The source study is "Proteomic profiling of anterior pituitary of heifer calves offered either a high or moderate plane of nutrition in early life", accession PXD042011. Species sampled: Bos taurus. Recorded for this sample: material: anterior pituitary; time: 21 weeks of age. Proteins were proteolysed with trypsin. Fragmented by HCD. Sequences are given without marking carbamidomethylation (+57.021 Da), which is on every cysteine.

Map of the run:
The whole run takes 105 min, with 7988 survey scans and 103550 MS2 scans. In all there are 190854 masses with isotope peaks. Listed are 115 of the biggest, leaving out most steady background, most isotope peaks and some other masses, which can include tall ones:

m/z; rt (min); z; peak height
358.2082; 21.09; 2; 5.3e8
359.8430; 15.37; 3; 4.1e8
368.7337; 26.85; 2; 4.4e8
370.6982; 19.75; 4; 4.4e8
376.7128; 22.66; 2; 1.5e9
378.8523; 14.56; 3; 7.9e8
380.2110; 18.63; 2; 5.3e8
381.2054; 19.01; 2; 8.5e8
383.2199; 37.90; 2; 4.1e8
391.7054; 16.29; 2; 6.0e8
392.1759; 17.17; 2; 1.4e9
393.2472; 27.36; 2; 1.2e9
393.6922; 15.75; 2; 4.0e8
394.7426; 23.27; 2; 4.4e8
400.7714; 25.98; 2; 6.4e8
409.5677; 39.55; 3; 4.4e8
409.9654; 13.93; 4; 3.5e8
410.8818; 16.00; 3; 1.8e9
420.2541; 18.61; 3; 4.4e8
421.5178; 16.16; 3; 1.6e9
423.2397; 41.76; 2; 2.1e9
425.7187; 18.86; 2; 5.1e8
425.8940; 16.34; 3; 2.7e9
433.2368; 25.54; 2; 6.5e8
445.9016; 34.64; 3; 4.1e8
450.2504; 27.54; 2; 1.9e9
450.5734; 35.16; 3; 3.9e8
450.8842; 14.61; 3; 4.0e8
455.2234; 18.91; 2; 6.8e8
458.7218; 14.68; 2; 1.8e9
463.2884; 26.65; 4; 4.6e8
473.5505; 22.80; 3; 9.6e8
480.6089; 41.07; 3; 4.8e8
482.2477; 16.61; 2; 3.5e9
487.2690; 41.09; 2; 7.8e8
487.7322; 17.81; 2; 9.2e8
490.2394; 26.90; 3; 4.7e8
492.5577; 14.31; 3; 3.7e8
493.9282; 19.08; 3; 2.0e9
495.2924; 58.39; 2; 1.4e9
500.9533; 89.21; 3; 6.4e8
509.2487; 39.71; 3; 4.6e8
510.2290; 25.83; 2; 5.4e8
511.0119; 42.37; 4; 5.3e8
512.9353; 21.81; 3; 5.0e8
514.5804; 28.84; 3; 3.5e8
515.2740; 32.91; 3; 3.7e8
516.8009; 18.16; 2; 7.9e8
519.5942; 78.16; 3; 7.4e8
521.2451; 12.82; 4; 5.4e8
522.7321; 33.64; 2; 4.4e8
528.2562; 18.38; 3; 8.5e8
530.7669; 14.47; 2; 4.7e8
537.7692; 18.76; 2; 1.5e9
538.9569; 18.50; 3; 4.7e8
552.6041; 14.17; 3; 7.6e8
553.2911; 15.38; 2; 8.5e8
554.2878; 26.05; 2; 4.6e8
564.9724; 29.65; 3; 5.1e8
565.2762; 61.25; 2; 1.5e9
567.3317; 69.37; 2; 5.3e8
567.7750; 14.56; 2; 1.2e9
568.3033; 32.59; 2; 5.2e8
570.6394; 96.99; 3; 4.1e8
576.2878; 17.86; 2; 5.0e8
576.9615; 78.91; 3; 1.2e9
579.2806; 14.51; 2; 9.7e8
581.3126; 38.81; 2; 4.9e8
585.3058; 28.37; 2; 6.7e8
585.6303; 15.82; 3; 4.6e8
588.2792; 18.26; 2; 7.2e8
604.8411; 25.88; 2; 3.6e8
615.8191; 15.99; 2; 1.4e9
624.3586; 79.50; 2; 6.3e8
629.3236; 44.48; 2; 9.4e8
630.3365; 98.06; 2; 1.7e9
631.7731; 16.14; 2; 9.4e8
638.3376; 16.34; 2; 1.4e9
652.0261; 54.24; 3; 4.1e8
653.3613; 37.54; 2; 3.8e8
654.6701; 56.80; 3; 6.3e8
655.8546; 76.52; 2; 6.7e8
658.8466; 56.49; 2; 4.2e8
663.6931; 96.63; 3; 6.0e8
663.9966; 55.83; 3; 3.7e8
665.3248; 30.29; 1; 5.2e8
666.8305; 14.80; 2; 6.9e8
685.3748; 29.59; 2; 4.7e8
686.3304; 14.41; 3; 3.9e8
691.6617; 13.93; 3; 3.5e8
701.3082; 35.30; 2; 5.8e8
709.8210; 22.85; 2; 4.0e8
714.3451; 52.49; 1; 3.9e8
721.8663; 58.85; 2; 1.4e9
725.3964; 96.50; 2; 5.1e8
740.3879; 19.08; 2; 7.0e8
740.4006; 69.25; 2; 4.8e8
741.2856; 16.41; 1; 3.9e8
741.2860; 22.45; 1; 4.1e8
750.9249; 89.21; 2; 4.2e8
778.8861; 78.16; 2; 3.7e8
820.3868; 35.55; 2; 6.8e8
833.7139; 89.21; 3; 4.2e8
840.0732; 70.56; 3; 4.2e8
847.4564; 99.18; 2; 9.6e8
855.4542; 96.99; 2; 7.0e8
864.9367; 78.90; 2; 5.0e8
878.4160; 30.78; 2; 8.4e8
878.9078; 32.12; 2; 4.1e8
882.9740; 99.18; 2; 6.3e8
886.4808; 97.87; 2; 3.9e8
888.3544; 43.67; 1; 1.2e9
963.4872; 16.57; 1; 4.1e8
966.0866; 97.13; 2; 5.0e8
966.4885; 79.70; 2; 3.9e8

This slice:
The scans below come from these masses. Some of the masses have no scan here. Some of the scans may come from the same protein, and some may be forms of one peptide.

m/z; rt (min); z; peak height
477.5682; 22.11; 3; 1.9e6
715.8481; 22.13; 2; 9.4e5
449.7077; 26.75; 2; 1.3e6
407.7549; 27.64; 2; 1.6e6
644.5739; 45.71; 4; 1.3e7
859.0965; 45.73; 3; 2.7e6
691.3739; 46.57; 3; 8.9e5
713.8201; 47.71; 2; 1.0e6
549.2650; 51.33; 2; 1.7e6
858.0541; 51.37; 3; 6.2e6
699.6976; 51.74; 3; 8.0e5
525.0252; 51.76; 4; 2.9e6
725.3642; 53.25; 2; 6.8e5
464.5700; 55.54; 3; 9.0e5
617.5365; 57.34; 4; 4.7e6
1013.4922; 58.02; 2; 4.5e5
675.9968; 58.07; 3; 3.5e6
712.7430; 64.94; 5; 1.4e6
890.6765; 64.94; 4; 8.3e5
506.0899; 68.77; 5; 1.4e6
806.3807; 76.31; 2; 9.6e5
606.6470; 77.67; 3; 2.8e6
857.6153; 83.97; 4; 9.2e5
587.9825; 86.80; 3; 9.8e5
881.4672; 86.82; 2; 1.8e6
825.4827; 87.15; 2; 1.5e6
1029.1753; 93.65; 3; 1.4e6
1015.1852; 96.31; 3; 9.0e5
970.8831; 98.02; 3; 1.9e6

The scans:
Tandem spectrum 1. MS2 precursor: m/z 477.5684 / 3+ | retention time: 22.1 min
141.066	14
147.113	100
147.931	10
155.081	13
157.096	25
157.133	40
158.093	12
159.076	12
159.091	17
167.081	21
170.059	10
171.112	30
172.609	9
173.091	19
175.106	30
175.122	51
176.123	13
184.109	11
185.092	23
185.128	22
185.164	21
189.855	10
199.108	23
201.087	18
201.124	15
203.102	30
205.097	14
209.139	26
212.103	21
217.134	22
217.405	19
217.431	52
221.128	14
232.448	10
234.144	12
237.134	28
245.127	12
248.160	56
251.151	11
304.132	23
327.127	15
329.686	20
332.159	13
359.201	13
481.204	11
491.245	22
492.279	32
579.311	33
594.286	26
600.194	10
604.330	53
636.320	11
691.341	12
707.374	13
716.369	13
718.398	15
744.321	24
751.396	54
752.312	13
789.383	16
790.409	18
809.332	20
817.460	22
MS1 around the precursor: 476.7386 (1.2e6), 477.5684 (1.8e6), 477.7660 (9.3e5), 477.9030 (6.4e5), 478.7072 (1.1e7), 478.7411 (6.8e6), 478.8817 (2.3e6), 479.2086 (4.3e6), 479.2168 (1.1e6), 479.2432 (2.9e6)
Marked peaks:
  147.113 y1
  171.112 a2
  199.108 b2
  248.160 y2
  327.127 internal-PND
  332.159 internal-SPF
  492.279 y4
  579.311 y5
  716.369 y6
Best hit: TPNDSTVHSPFTK
Estimated confidence: 99%
Probably co-isolated: HVEDLLTK, 2+, precursor 477.77. Ions: b2 237.134, b4 481.204, b5 594.286, b6 707.374, y6 718.398, y7 817.460

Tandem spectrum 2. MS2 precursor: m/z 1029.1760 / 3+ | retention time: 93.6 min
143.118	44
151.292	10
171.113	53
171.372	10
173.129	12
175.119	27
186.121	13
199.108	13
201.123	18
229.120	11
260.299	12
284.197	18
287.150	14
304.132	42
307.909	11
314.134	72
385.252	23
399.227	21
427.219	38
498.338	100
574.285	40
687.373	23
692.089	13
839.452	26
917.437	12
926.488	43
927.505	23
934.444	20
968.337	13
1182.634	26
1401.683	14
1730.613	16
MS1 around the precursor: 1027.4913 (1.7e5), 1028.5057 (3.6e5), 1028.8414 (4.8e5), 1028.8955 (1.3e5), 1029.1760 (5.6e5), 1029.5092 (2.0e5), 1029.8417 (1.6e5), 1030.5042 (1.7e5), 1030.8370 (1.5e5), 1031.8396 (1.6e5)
Marked peaks:
  143.118 a2
  171.113 b2
  175.119 y1
  186.121 internal-GK
  199.108 internal-PT
  284.197 b3
  314.134 internal-PTD
  385.252 y3
  427.219 internal-IPTD
  498.338 y4
  574.285 internal-PTDLF
  839.452 y7
  926.488 y8
  1182.634 y11
Best hit: GIIPTDLFLQDDDDDEVAGKSPEDLPLR with an M+2 precursor
Estimated confidence: 90%

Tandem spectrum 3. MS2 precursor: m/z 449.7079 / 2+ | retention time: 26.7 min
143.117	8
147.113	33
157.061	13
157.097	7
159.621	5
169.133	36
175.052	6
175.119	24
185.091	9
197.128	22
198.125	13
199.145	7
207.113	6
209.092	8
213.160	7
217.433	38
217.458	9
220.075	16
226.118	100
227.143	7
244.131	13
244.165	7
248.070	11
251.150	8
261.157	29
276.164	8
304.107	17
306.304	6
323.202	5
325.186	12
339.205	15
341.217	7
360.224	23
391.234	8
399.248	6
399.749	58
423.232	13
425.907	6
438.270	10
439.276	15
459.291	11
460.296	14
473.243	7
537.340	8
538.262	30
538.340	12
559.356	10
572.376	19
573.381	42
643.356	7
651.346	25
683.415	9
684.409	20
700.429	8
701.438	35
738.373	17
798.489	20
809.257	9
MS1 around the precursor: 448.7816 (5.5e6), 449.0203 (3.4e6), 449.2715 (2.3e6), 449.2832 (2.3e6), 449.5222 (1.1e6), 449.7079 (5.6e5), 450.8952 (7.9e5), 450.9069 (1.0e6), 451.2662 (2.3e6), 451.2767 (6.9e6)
Marked peaks:
  175.119 y1
  220.075 a2
  248.070 b2
  276.164 y2
  423.232 y3
  538.262 y4
  651.346 y5
  738.373 y6
Best hit: CSIDFTR
Estimated confidence: 90%

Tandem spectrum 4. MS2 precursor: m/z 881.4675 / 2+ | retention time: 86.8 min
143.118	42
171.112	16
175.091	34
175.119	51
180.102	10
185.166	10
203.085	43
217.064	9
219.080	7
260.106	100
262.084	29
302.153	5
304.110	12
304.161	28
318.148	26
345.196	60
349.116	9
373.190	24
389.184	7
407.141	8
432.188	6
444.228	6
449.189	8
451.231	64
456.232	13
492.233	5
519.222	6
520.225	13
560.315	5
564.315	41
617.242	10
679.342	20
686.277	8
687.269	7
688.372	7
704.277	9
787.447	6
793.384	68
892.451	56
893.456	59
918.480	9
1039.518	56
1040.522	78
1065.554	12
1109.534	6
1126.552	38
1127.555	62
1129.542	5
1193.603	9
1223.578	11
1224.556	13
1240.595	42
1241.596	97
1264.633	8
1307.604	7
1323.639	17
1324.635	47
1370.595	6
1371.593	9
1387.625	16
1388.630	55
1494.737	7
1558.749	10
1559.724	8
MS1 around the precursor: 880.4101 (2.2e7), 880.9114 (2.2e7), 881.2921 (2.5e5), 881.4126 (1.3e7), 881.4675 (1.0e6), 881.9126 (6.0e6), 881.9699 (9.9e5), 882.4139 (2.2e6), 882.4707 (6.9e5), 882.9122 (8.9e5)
Marked peaks:
  175.119 y1
  185.166 a2
  451.231 y8-NH3++
  560.315 y5
  688.372 y6
  787.447 y7
  918.480 y8
  1065.554 y9
  1193.603 y10
  1264.633 y11
Best hit: IVGDLAQFMVQNGLTR
Estimated confidence: 90%

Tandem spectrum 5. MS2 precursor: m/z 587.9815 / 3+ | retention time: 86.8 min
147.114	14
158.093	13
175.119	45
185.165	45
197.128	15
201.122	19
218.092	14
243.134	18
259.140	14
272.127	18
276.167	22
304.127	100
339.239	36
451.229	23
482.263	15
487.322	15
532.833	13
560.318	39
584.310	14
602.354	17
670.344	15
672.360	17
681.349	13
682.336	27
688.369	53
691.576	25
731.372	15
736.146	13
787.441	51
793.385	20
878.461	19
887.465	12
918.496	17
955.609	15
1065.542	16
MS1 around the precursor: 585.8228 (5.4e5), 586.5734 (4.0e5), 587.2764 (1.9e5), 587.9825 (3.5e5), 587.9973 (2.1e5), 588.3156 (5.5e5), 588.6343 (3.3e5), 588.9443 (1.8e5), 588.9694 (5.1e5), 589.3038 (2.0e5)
Same neutral mass as scan 4, in a different charge state and at about the same time. Shared peaks include scan 4's y1, y5, y6, y7, y8 and y9.
Marked peaks:
  158.093 y1-NH3
  175.119 y1
  185.165 a2
  259.140 y2-NH3
  276.167 y2
  451.229 y8-NH3++
  560.318 y5
  688.369 y6
  787.441 y7
  918.496 y8
  1065.542 y9
Best hit: IVGDLAQFMVQNGLTR
Estimated confidence: 90%

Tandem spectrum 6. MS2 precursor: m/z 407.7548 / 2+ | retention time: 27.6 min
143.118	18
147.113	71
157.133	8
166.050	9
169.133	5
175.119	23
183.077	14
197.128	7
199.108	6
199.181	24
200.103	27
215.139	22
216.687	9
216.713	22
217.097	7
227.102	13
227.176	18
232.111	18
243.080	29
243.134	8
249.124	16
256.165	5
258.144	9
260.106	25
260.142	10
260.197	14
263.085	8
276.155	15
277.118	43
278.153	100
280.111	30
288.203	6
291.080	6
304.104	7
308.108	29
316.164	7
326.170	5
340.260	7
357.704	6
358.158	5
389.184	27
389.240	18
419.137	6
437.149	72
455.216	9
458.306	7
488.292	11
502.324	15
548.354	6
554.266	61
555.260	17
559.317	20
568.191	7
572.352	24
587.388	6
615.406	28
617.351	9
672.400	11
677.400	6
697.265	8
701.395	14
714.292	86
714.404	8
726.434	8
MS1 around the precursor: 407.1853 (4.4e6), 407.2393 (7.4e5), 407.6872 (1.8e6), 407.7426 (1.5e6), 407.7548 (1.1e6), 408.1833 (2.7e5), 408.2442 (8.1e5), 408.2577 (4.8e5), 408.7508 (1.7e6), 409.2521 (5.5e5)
Marked peaks:
  147.113 y1
  183.077 b2-NH3
  200.103 b2
  258.144 y2-H2O
  276.155 y2
  389.240 y3
  502.324 y4
  615.406 y5
  726.434 y6-NH3
Best hit: AQILLEK
Estimated confidence: 85%
Next best: AQLLLEK 15%

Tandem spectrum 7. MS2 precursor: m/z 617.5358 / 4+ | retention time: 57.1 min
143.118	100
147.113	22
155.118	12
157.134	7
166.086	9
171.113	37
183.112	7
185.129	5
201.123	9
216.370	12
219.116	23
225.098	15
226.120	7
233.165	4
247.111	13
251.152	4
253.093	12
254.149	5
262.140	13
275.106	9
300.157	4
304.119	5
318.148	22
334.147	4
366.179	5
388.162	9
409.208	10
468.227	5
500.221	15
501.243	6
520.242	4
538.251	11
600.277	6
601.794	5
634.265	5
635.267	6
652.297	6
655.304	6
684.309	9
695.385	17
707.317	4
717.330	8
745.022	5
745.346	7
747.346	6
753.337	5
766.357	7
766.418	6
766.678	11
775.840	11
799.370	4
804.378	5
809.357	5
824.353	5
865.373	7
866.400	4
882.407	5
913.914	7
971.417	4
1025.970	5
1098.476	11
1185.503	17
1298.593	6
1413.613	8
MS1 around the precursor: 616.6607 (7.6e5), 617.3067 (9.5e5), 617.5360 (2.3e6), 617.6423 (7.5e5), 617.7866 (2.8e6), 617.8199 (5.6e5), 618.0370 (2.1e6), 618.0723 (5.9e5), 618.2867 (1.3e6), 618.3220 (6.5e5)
Marked peaks:
  143.118 a2
  147.113 y1
  171.113 b2
  183.112 internal-LS-H2O
  201.123 internal-LS
  219.116 internal-VM(ox)-CO
  225.098 internal-SH
  247.111 internal-VM(ox)
  251.152 internal-IH
  253.093 internal-HD
  254.149 b3-CH4SO
  262.140 y2
  318.148 b3
  366.179 internal-IHD
  388.162 internal-SHY
  409.208 y3
  501.243 internal-SHYI
  520.242 y4-H2O
  538.251 y4
  635.267 y5-NH3
  652.297 y5
  655.304 y16+++
  684.309 y17+++
  707.317 y12++
  717.330 y18+++
  766.357 y19+++
  775.840 y13++
  799.370 y20+++
  804.378 b7
  865.373 y7-NH3
  882.407 y7
  913.914 y15++
  1025.970 y17++
  1098.476 y9
  1185.503 y10
  1298.593 y11
  1413.613 y12
Best hit: AVM(ox)VSHYIHDLSSEMVNEFDK
Estimated confidence: 75%

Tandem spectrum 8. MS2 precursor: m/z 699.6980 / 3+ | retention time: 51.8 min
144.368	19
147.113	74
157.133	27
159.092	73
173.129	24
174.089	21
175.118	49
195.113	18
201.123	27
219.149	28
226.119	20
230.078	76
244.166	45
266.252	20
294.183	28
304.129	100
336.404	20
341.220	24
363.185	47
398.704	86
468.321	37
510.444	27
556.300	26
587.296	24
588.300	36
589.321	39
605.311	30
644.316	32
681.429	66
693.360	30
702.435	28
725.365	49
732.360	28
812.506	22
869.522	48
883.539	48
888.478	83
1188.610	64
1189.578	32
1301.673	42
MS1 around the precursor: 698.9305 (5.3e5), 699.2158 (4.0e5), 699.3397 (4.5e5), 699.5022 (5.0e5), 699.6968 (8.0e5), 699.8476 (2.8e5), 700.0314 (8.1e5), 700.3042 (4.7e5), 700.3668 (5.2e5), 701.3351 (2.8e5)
Marked peaks:
  147.113 y1
  159.092 imm W
  363.185 b5++
  398.704 b6++
  588.300 b4
  589.321 y5
  605.311 b10++
  725.365 b5
  888.478 y8
  1188.610 y11
  1301.673 y12
Best hit: FRHFHALGGWGELQNSIK
Estimated confidence: 90%

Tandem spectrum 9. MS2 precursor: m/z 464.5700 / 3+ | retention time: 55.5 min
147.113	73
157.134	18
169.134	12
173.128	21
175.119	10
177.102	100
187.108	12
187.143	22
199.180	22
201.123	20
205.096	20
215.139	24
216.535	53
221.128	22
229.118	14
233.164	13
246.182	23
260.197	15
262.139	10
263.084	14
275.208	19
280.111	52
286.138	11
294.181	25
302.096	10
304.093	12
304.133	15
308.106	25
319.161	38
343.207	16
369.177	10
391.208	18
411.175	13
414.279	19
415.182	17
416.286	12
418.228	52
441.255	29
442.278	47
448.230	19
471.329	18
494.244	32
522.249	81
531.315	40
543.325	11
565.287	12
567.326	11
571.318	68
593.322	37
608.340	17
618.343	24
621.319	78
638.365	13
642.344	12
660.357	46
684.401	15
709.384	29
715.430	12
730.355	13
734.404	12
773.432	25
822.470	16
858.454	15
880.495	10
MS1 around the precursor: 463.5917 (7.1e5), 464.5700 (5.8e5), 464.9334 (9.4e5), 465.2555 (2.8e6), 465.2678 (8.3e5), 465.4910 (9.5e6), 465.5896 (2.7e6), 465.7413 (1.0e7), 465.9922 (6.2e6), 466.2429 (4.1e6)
Marked peaks:
  147.113 y1
  262.139 y2
  319.161 y3
  391.208 y7++
  411.175 b3
  418.228 y4
  531.315 y5
  618.343 y6
Best hit: SWHSIYSLVGDK
Estimated confidence: 99%

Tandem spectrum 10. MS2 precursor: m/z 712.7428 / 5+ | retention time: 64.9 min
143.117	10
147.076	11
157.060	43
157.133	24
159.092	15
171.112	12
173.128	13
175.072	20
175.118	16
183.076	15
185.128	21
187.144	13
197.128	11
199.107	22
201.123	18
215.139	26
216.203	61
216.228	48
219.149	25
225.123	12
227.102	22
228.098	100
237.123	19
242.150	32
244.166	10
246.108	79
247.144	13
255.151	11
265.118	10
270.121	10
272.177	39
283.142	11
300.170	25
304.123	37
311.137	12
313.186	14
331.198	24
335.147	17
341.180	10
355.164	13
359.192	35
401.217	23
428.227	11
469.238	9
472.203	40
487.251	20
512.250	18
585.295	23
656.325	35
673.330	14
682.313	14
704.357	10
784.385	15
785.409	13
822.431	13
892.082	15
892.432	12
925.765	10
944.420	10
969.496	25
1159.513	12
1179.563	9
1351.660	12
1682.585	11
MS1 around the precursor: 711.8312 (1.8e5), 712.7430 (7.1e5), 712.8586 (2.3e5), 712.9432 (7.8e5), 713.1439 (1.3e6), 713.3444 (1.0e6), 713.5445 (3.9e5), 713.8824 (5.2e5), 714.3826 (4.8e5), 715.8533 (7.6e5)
Marked peaks:
  147.076 a2
  157.060 b2-H2O
  159.092 imm W
  175.072 b2
  175.118 y1
  228.098 b3-H2O
  246.108 b3
  313.186 internal-ALQ
  331.198 a4
  335.147 y2
  341.180 b4-H2O
  359.192 b4
  401.217 internal-WLT
  428.227 internal-LQW
  469.238 b5-H2O
  472.203 y3
  487.251 b5
  585.295 y4
  656.325 y5
  673.330 b6
  784.385 y6
  944.420 y7
  1159.513 y9
Best hit: SSALQWLTPEQTSGKEHPYLFSQCQAIHCR
Estimated confidence: 90%

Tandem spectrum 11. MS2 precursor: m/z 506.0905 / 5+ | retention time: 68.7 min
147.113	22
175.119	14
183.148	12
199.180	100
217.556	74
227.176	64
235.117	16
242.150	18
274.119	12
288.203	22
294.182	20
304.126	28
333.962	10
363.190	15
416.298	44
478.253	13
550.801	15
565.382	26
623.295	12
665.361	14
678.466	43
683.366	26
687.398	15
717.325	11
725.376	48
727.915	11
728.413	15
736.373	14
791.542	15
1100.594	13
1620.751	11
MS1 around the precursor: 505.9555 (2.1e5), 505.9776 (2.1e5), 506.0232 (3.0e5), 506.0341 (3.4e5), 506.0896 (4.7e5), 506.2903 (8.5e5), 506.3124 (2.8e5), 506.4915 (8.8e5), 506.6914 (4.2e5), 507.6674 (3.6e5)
Marked peaks:
  147.113 y1
  416.298 y3
  550.801 y9++
  665.361 b7-H2O
  683.366 b7
  727.915 y12++
  728.413 y12++ iso1
  1100.594 y9
Best hit: VPLSANTYLLLIQPHHTPDLRK
Estimated confidence: 60%

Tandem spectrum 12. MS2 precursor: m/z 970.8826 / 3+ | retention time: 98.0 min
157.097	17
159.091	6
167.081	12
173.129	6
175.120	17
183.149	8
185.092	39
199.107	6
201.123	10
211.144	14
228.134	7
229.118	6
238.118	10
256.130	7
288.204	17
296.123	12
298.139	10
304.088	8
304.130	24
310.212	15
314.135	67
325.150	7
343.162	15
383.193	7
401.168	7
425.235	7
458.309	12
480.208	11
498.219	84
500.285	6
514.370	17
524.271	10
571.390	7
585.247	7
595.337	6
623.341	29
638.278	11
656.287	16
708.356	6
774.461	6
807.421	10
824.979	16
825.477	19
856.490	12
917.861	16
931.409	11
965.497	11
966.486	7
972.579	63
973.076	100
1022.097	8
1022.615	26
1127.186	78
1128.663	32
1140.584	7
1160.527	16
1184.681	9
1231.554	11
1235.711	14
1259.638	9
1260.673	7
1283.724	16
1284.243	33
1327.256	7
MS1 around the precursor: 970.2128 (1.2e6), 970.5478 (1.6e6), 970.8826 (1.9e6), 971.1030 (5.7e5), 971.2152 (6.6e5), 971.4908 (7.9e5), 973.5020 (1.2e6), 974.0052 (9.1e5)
Marked peaks:
  175.120 y1
  228.134 a3
  238.118 b3-H2O
  256.130 b3
  288.204 y2
  296.123 internal-PTD-H2O
  310.212 internal-PIV
  314.135 internal-PTD
  325.150 b4-H2O
  343.162 b4
  383.193 internal-PSPT
  401.168 internal-SPTD
  498.219 internal-PSPTD
  514.370 y4
  524.271 internal-PTDPI
  623.341 internal-PTDPIV
  638.278 b7-H2O
  656.287 b7
  824.979 y15++
  825.477 y15++ iso1
  965.497 b10
  972.579 y18++
  973.076 y18++ iso1
  1022.097 y19++
  1127.186 y21++
  1184.681 y22++
  1260.673 b13
  1283.724 y24++
  1327.256 y25++
Best hit: ASPSPTDPIVPVVPIGPPPTGFRDILLR with an M+2 precursor
Estimated confidence: 90%

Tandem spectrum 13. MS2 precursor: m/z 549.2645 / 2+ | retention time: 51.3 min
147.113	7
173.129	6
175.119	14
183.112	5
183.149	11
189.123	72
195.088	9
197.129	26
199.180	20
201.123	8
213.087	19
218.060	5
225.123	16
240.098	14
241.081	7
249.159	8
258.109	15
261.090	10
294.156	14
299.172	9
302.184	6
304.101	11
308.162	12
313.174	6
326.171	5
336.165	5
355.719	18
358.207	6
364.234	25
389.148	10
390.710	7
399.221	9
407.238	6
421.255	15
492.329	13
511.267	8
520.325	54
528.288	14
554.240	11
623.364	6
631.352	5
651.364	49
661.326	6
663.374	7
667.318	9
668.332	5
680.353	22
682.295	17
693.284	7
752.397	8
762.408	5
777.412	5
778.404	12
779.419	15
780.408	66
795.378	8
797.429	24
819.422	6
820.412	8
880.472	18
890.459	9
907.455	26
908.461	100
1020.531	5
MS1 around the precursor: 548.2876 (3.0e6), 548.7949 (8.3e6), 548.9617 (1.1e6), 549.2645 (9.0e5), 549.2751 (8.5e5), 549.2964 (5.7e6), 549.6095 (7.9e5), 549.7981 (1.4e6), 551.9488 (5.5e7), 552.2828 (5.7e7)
Marked peaks:
  175.119 y1
  218.060 b2
  680.353 y5
  762.408 y6-NH3
  779.419 y6
  880.472 y7
Best hit: GCTVFMNLR
Estimated confidence: 90%

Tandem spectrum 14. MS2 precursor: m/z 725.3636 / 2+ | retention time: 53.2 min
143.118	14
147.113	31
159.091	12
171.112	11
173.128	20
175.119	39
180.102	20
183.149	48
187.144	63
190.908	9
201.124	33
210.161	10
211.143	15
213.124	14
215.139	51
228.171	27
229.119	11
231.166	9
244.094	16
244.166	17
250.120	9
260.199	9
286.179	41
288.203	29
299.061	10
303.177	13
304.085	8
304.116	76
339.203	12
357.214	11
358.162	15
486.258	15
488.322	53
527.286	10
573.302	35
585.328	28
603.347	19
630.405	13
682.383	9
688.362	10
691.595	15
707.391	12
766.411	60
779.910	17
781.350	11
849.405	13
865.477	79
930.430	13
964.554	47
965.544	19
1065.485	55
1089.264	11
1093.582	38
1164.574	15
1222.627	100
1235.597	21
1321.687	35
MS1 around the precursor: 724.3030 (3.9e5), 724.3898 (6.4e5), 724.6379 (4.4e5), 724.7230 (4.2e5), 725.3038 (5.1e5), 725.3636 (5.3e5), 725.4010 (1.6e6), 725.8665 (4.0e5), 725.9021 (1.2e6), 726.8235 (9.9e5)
Marked peaks:
  175.119 y1
  187.144 a2
  215.139 b2
  286.179 b3
  573.302 y5
  849.405 y7
  1065.485 y9
  1164.574 y10
  1235.597 y11
Best hit: TIAVTDFEPTEAR
Estimated confidence: 99%
Probably co-isolated: KVEEVVYDLSIR, 2+, precursor 725.40. Ions: b2 228.171, y2 288.203, b3 357.214, b4 486.258, y4 488.322, b5 585.328, y5 603.347, y6 766.411, y7 865.477, y8 964.554, y10 1222.627

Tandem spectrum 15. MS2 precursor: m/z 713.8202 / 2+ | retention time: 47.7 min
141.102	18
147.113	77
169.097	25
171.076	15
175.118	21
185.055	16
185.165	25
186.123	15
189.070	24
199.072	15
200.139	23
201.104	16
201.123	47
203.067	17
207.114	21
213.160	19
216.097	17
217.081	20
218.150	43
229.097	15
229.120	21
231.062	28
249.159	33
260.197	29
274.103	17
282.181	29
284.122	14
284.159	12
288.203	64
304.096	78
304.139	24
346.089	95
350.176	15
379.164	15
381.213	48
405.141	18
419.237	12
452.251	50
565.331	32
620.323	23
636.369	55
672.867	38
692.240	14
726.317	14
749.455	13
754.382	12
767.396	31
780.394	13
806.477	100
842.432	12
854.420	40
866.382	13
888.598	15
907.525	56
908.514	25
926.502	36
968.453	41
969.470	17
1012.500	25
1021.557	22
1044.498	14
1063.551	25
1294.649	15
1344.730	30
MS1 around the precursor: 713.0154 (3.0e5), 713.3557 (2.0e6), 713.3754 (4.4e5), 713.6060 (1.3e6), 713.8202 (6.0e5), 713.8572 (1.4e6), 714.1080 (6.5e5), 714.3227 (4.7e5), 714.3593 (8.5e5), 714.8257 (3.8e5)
Marked peaks:
  147.113 y1
  203.067 a2
  231.062 b2
  260.197 y2
  274.103 internal-SAD
  346.089 b3
  620.323 y6
  767.396 y7
  854.420 y8
  968.453 y9
  1063.551 y10-H2O
Best hit: DDDLNSFSSADLK
Estimated confidence: 99%

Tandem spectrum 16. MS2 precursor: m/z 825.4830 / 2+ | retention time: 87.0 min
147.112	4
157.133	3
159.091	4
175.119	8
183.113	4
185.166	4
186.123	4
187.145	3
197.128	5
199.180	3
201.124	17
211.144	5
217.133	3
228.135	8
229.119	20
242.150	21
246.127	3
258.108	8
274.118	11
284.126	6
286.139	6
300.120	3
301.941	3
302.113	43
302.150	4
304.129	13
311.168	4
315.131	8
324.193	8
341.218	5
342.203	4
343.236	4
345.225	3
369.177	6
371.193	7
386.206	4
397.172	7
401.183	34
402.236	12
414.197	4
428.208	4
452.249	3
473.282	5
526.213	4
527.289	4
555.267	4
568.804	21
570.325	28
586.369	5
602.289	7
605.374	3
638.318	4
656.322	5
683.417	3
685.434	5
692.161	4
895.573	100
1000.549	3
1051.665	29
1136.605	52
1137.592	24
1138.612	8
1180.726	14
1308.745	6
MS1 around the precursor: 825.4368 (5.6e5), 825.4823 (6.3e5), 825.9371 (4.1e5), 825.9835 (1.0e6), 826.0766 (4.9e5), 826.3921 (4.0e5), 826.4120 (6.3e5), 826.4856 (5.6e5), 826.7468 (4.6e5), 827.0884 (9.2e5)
Marked peaks:
  175.119 y1
  201.124 a2
  229.119 b2
  286.139 internal-EGV
  315.131 internal-QEG
  324.193 b3-H2O
  341.218 internal-VLQ
  342.203 b3
  345.225 y3
  371.193 internal-LQE
  414.197 internal-QEGV
  452.249 b4-H2O
  473.282 y4
  586.369 y5
  638.318 b6-H2O
  656.322 b6
  685.434 y6
  895.573 y8
  1051.665 y10
Best hit: EVLQEGVPLVLQGLR
Estimated confidence: 99%

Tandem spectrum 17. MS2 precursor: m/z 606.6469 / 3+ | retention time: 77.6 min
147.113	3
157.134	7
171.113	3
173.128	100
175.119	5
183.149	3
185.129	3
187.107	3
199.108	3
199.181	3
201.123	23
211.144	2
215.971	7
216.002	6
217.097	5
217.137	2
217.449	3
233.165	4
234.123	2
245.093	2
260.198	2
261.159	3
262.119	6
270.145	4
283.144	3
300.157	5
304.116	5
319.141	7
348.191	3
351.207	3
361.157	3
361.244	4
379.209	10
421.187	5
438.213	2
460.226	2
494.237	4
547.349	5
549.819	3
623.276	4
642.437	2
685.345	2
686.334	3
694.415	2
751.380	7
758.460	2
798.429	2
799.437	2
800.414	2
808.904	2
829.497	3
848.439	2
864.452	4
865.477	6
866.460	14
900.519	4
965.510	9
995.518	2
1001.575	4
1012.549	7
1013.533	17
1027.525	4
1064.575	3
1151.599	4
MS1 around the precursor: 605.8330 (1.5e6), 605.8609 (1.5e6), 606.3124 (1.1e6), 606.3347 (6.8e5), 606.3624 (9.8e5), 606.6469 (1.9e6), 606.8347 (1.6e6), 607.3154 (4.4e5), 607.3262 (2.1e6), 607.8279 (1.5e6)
Marked peaks:
  173.128 a2
  175.119 y1
  187.107 internal-SV
  201.123 b2
  233.165 internal-IF-CO
  234.123 internal-FN-CO
  261.159 internal-IF
  262.119 internal-FN
  319.141 internal-FNG
  348.191 b3
  379.209 y3
  494.237 y4
  623.276 y5
  751.380 y6
  808.904 y14++
  864.452 y7
  965.510 y8
  1064.575 y9
  1151.599 y10
Best hit: SIFNGFSVTLKEDGFR with an M+1 precursor
Estimated confidence: 90%

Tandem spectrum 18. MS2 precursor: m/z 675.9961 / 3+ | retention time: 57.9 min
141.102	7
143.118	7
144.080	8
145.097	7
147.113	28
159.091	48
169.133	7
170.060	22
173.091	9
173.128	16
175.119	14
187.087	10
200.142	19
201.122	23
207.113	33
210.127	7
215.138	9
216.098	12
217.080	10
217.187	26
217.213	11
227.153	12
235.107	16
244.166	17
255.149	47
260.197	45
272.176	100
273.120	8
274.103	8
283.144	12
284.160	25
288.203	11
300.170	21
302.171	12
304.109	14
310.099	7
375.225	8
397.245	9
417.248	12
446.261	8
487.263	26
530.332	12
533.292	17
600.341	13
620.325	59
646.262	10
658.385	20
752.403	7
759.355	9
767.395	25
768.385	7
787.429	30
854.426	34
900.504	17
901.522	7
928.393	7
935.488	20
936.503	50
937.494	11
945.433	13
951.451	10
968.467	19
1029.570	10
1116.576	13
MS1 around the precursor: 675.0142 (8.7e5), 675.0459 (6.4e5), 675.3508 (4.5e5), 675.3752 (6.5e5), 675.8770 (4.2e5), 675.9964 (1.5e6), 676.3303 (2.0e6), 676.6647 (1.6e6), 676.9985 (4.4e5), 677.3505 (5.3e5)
Compared with scan 15, this peptide measures about 599.34 Da heavier. Shared peaks include scan 15's y1, y2, y6, y7, y8 and y9. Shifted by that mass: that scan's b3 to 945.433 (b8 here).
Marked peaks:
  147.113 y1
  159.091 imm W
  260.197 y2
  272.176 a2
  274.103 internal-SAD
  300.170 b2
  375.225 y3
  446.261 y4
  533.292 y5
  620.325 y6
  767.395 y7
  854.426 y8
  945.433 b8
  951.451 y9-NH3
  968.467 y9
Best hit: WITAKDDDLNSFSSADLK
Estimated confidence: 99%

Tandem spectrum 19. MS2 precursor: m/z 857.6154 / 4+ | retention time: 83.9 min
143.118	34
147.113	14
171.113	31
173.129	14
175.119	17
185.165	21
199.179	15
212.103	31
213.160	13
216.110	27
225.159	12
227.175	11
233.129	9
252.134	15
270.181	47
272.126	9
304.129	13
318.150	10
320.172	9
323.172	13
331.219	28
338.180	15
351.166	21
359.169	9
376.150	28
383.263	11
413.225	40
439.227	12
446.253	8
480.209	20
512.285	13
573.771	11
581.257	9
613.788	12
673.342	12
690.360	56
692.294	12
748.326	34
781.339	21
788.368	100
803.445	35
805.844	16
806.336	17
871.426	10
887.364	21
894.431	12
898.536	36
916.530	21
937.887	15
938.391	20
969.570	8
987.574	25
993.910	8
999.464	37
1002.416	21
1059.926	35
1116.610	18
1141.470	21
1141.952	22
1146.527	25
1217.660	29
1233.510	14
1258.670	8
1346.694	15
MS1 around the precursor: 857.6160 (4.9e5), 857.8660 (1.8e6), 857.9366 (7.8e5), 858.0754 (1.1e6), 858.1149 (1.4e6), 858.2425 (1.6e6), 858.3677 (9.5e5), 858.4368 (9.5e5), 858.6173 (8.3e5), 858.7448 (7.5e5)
Marked peaks:
  175.119 y1
  331.219 y2
  359.169 internal-PNF
  376.150 internal-PYD
  413.225 b4
  446.253 y3
  573.771 b10++
  673.342 b6
  748.326 y12++
  788.368 b7
  805.844 y13++
  887.364 y14++
  937.887 y15++
  938.391 y15++ iso1
  993.910 y16-NH3++
  999.464 b9
  1002.416 y16++
  1059.926 y17++
  1141.470 y18++
  1146.527 b10
Best hit: GRAQPYDPNFYDETYDYGGFTMMFDDRR
Estimated confidence: 99%
Probably co-isolated: EPAAETEALLGMDLVR, 2+, precursor 857.94. Ions: y6 690.360, y7 803.445, y8 916.530, y10 1116.610, y11 1217.660, y12 1346.694

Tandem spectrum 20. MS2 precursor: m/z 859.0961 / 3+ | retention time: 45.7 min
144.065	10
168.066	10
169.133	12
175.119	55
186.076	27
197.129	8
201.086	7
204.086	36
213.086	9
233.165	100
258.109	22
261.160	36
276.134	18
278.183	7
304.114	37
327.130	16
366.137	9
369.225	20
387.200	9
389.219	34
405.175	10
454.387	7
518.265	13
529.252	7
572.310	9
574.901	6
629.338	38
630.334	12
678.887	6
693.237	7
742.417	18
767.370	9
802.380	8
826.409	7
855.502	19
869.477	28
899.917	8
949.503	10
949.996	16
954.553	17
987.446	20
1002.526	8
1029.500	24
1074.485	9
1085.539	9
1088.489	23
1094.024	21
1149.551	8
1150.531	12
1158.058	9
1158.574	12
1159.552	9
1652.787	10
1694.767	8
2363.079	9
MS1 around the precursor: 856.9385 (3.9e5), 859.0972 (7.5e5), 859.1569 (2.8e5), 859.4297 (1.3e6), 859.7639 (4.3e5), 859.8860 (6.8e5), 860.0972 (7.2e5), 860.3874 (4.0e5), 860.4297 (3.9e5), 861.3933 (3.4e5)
Marked peaks:
  175.119 y1
  213.086 internal-PD
  233.165 a2
  258.109 internal-QE
  261.160 b2
  276.134 internal-FQ
  304.114 internal-STD
  387.200 y3
  389.219 b3
  405.175 internal-FQE
  518.265 b4
  572.310 y5
  629.338 y6
  742.417 y7
  855.502 y8
  869.477 y16++
  949.503 y17++
  1029.500 y18++
  1085.539 y19-NH3++
  1094.024 y19++
  1149.551 y20-NH3++
  1158.058 y20++
Best hit: LFQECCPQSTDRVVLIGGKPDR
Estimated confidence: 99%

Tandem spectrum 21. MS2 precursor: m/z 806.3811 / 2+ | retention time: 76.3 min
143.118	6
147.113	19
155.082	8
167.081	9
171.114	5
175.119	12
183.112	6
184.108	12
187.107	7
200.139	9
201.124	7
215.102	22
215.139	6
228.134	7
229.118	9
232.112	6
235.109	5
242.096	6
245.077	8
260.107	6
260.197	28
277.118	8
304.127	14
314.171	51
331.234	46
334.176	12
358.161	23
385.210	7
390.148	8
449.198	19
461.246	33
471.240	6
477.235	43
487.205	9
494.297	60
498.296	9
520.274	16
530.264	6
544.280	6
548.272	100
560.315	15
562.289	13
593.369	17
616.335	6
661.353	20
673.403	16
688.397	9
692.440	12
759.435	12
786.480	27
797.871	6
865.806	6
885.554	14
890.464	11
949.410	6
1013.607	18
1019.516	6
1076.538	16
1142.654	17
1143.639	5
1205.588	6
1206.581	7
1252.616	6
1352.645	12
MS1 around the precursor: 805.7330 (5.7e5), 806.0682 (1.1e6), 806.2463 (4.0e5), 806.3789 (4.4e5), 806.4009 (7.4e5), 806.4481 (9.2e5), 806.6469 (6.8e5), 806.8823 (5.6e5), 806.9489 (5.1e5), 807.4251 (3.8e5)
Marked peaks:
  175.119 y1
  232.112 a2
  242.096 b2-H2O
  260.107 b2
  390.148 b3-NH3
  530.264 y10-NH3++
  688.397 y6
  759.435 y7
  797.871 precursor-NH3++
  1019.516 y9
  1076.538 y10
  1205.588 y11
  1206.581 y11 iso1
  1352.645 y12
Best hit: QMFEGEMASLEALR
Estimated confidence: 90%
Probably co-isolated: LDEIEQVILVGGATR, 2+, precursor 806.95. Ions: b2 229.118, b3 358.161, y5 461.246, y6 560.315, y7 673.403, y8 786.480, y9 885.554, y10 1013.607, y11 1142.654

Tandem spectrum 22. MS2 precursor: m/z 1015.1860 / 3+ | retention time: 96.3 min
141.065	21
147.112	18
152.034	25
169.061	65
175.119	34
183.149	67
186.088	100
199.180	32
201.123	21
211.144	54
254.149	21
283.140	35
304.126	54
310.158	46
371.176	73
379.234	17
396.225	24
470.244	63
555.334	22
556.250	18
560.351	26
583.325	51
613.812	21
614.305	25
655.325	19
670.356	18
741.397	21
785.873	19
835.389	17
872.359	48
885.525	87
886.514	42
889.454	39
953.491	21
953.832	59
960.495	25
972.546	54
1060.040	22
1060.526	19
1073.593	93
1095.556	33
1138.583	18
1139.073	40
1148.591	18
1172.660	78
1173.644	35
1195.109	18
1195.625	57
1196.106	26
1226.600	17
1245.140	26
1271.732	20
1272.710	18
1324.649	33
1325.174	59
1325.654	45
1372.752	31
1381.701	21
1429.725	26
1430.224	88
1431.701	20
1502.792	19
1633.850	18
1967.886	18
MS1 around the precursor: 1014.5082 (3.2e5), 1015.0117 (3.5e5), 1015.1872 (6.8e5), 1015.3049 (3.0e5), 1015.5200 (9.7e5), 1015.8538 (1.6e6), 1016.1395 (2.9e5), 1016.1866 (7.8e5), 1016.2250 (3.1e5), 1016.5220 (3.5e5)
Marked peaks:
  147.112 y1
  169.061 b2-NH3
  186.088 b2
  283.140 b3
  371.176 internal-PLC
  396.225 b4
  470.244 internal-PLCV
  556.250 b5
  560.351 y5
  583.325 internal-PLCVL
  655.325 b6
  670.356 internal-PLCVLS
  885.525 y8
  953.491 y24+++
  953.832 y24+++ iso1
  972.546 y9
  1073.593 y10
  1138.583 y19++
  1172.660 y11
  1195.109 y20++
  1271.732 y12
  1324.649 y22++
  1429.725 y24++
Best hit: GQPLCVLSAMK(bio)METVVTSPVEGTVRK
Estimated confidence: 60%

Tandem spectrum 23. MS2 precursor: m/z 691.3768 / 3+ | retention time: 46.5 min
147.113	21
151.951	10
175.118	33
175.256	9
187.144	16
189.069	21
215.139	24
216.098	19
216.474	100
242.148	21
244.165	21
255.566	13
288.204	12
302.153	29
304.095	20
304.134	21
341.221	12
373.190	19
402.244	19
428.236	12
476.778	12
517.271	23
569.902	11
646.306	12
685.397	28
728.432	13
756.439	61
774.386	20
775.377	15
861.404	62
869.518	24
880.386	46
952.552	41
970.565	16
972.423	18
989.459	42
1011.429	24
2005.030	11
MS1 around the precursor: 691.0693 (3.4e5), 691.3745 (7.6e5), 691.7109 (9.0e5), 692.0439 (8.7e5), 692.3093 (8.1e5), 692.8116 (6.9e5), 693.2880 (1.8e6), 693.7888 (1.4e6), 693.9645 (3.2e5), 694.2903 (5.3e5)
Marked peaks:
  175.118 y1
  187.144 internal-LT-CO
  215.139 internal-LT
  216.098 internal-QS
  242.148 internal-IQ
  288.204 y2
  402.244 y3
  476.778 b10-H2O++
  517.271 y4
  646.306 y5
  685.397 b7
  756.439 b8
  861.404 y7
  869.518 b9
  952.552 b10-H2O
  970.565 b10
  972.423 y8-NH3
  989.459 y8
Best hit: RVLSGTAALTIQSQEDNLR
Estimated confidence: 99%

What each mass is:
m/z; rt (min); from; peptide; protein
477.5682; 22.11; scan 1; TPNDSTVHSPFTK; UBAP2L
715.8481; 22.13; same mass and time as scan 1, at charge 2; TPNDSTVHSPFTK; UBAP2L
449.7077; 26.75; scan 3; CSIDFTR; LTA4H
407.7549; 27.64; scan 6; AQILLEK; THNSL1
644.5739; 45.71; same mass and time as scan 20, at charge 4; LFQECCPQSTDRVVLIGGKPDR; HNRNPK
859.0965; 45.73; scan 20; LFQECCPQSTDRVVLIGGKPDR; HNRNPK
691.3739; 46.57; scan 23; RVLSGTAALTIQSQEDNLR; LTA4H
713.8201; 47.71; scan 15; DDDLNSFSSADLK; LTA4H
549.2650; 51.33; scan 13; GCTVFMNLR; ISG15
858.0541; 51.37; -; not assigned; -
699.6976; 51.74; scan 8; FRHFHALGGWGELQNSIK; LTA4H
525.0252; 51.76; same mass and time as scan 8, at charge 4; FRHFHALGGWGELQNSIK; LTA4H
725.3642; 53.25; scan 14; TIAVTDFEPTEAR; ERAP2
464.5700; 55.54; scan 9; SWHSIYSLVGDK; THNSL1
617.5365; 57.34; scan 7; AVM(ox)VSHYIHDLSSEMVNEFDK (uncertain); -
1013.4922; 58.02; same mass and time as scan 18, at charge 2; WITAKDDDLNSFSSADLK; LTA4H
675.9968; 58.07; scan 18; WITAKDDDLNSFSSADLK; LTA4H
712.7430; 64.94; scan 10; SSALQWLTPEQTSGKEHPYLFSQCQAIHCR; LTA4H
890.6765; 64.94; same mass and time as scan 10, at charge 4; SSALQWLTPEQTSGKEHPYLFSQCQAIHCR; LTA4H
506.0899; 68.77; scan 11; VPLSANTYLLLIQPHHTPDLRK (uncertain); AGT, if the peptide is right
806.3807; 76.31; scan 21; QMFEGEMASLEALR; FN3K
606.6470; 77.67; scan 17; SIFNGFSVTLKEDGFR with an M+1 precursor; -
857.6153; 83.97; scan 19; GRAQPYDPNFYDETYDYGGFTMMFDDRR; HNRNPK
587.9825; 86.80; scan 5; IVGDLAQFMVQNGLTR; PC
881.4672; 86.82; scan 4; IVGDLAQFMVQNGLTR; PC
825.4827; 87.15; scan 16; EVLQEGVPLVLQGLR; ISG15
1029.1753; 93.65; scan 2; GIIPTDLFLQDDDDDEVAGKSPEDLPLR with an M+2 precursor; WFS1
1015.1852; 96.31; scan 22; GQPLCVLSAMK(bio)METVVTSPVEGTVRK (uncertain); PC, if the peptide is right
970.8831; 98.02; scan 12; ASPSPTDPIVPVVPIGPPPTGFRDILLR with an M+2 precursor; PC

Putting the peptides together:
- Scans 3, 8, 10, 15, 18 and 23: 6 peptides of Leukotriene A-4 hydrolase (LTA4H, Q3SZH7). These scans cover residues 26-51, 113-142, 338-355 and 476-493 of its 611 residues.
- Scans 4, 5 and 12: 2 peptides of Pyruvate carboxylase, mitochondrial (PC, Q29RK2). These scans cover residues 520-547 and 913-928 of its 1178 residues. Scan 22 may belong here too.
- Scans 6 and 9: 2 peptides of Threonine synthase like 1 (THNSL1, A0AAA9T2U9). These scans cover residues 45-56 and 292-298 of its 748 residues.
- Scans 13 and 16: 2 peptides of Ubiquitin-like protein ISG15 (ISG15, O02741). These scans cover residues 52-66 and 142-150 of its 154 residues.
- Scans 19 and 20: 2 peptides of Heterogeneous nuclear ribonucleoprotein K (HNRNPK, Q3T0D0). These scans cover residues 180-201 and 220-247 of its 464 residues.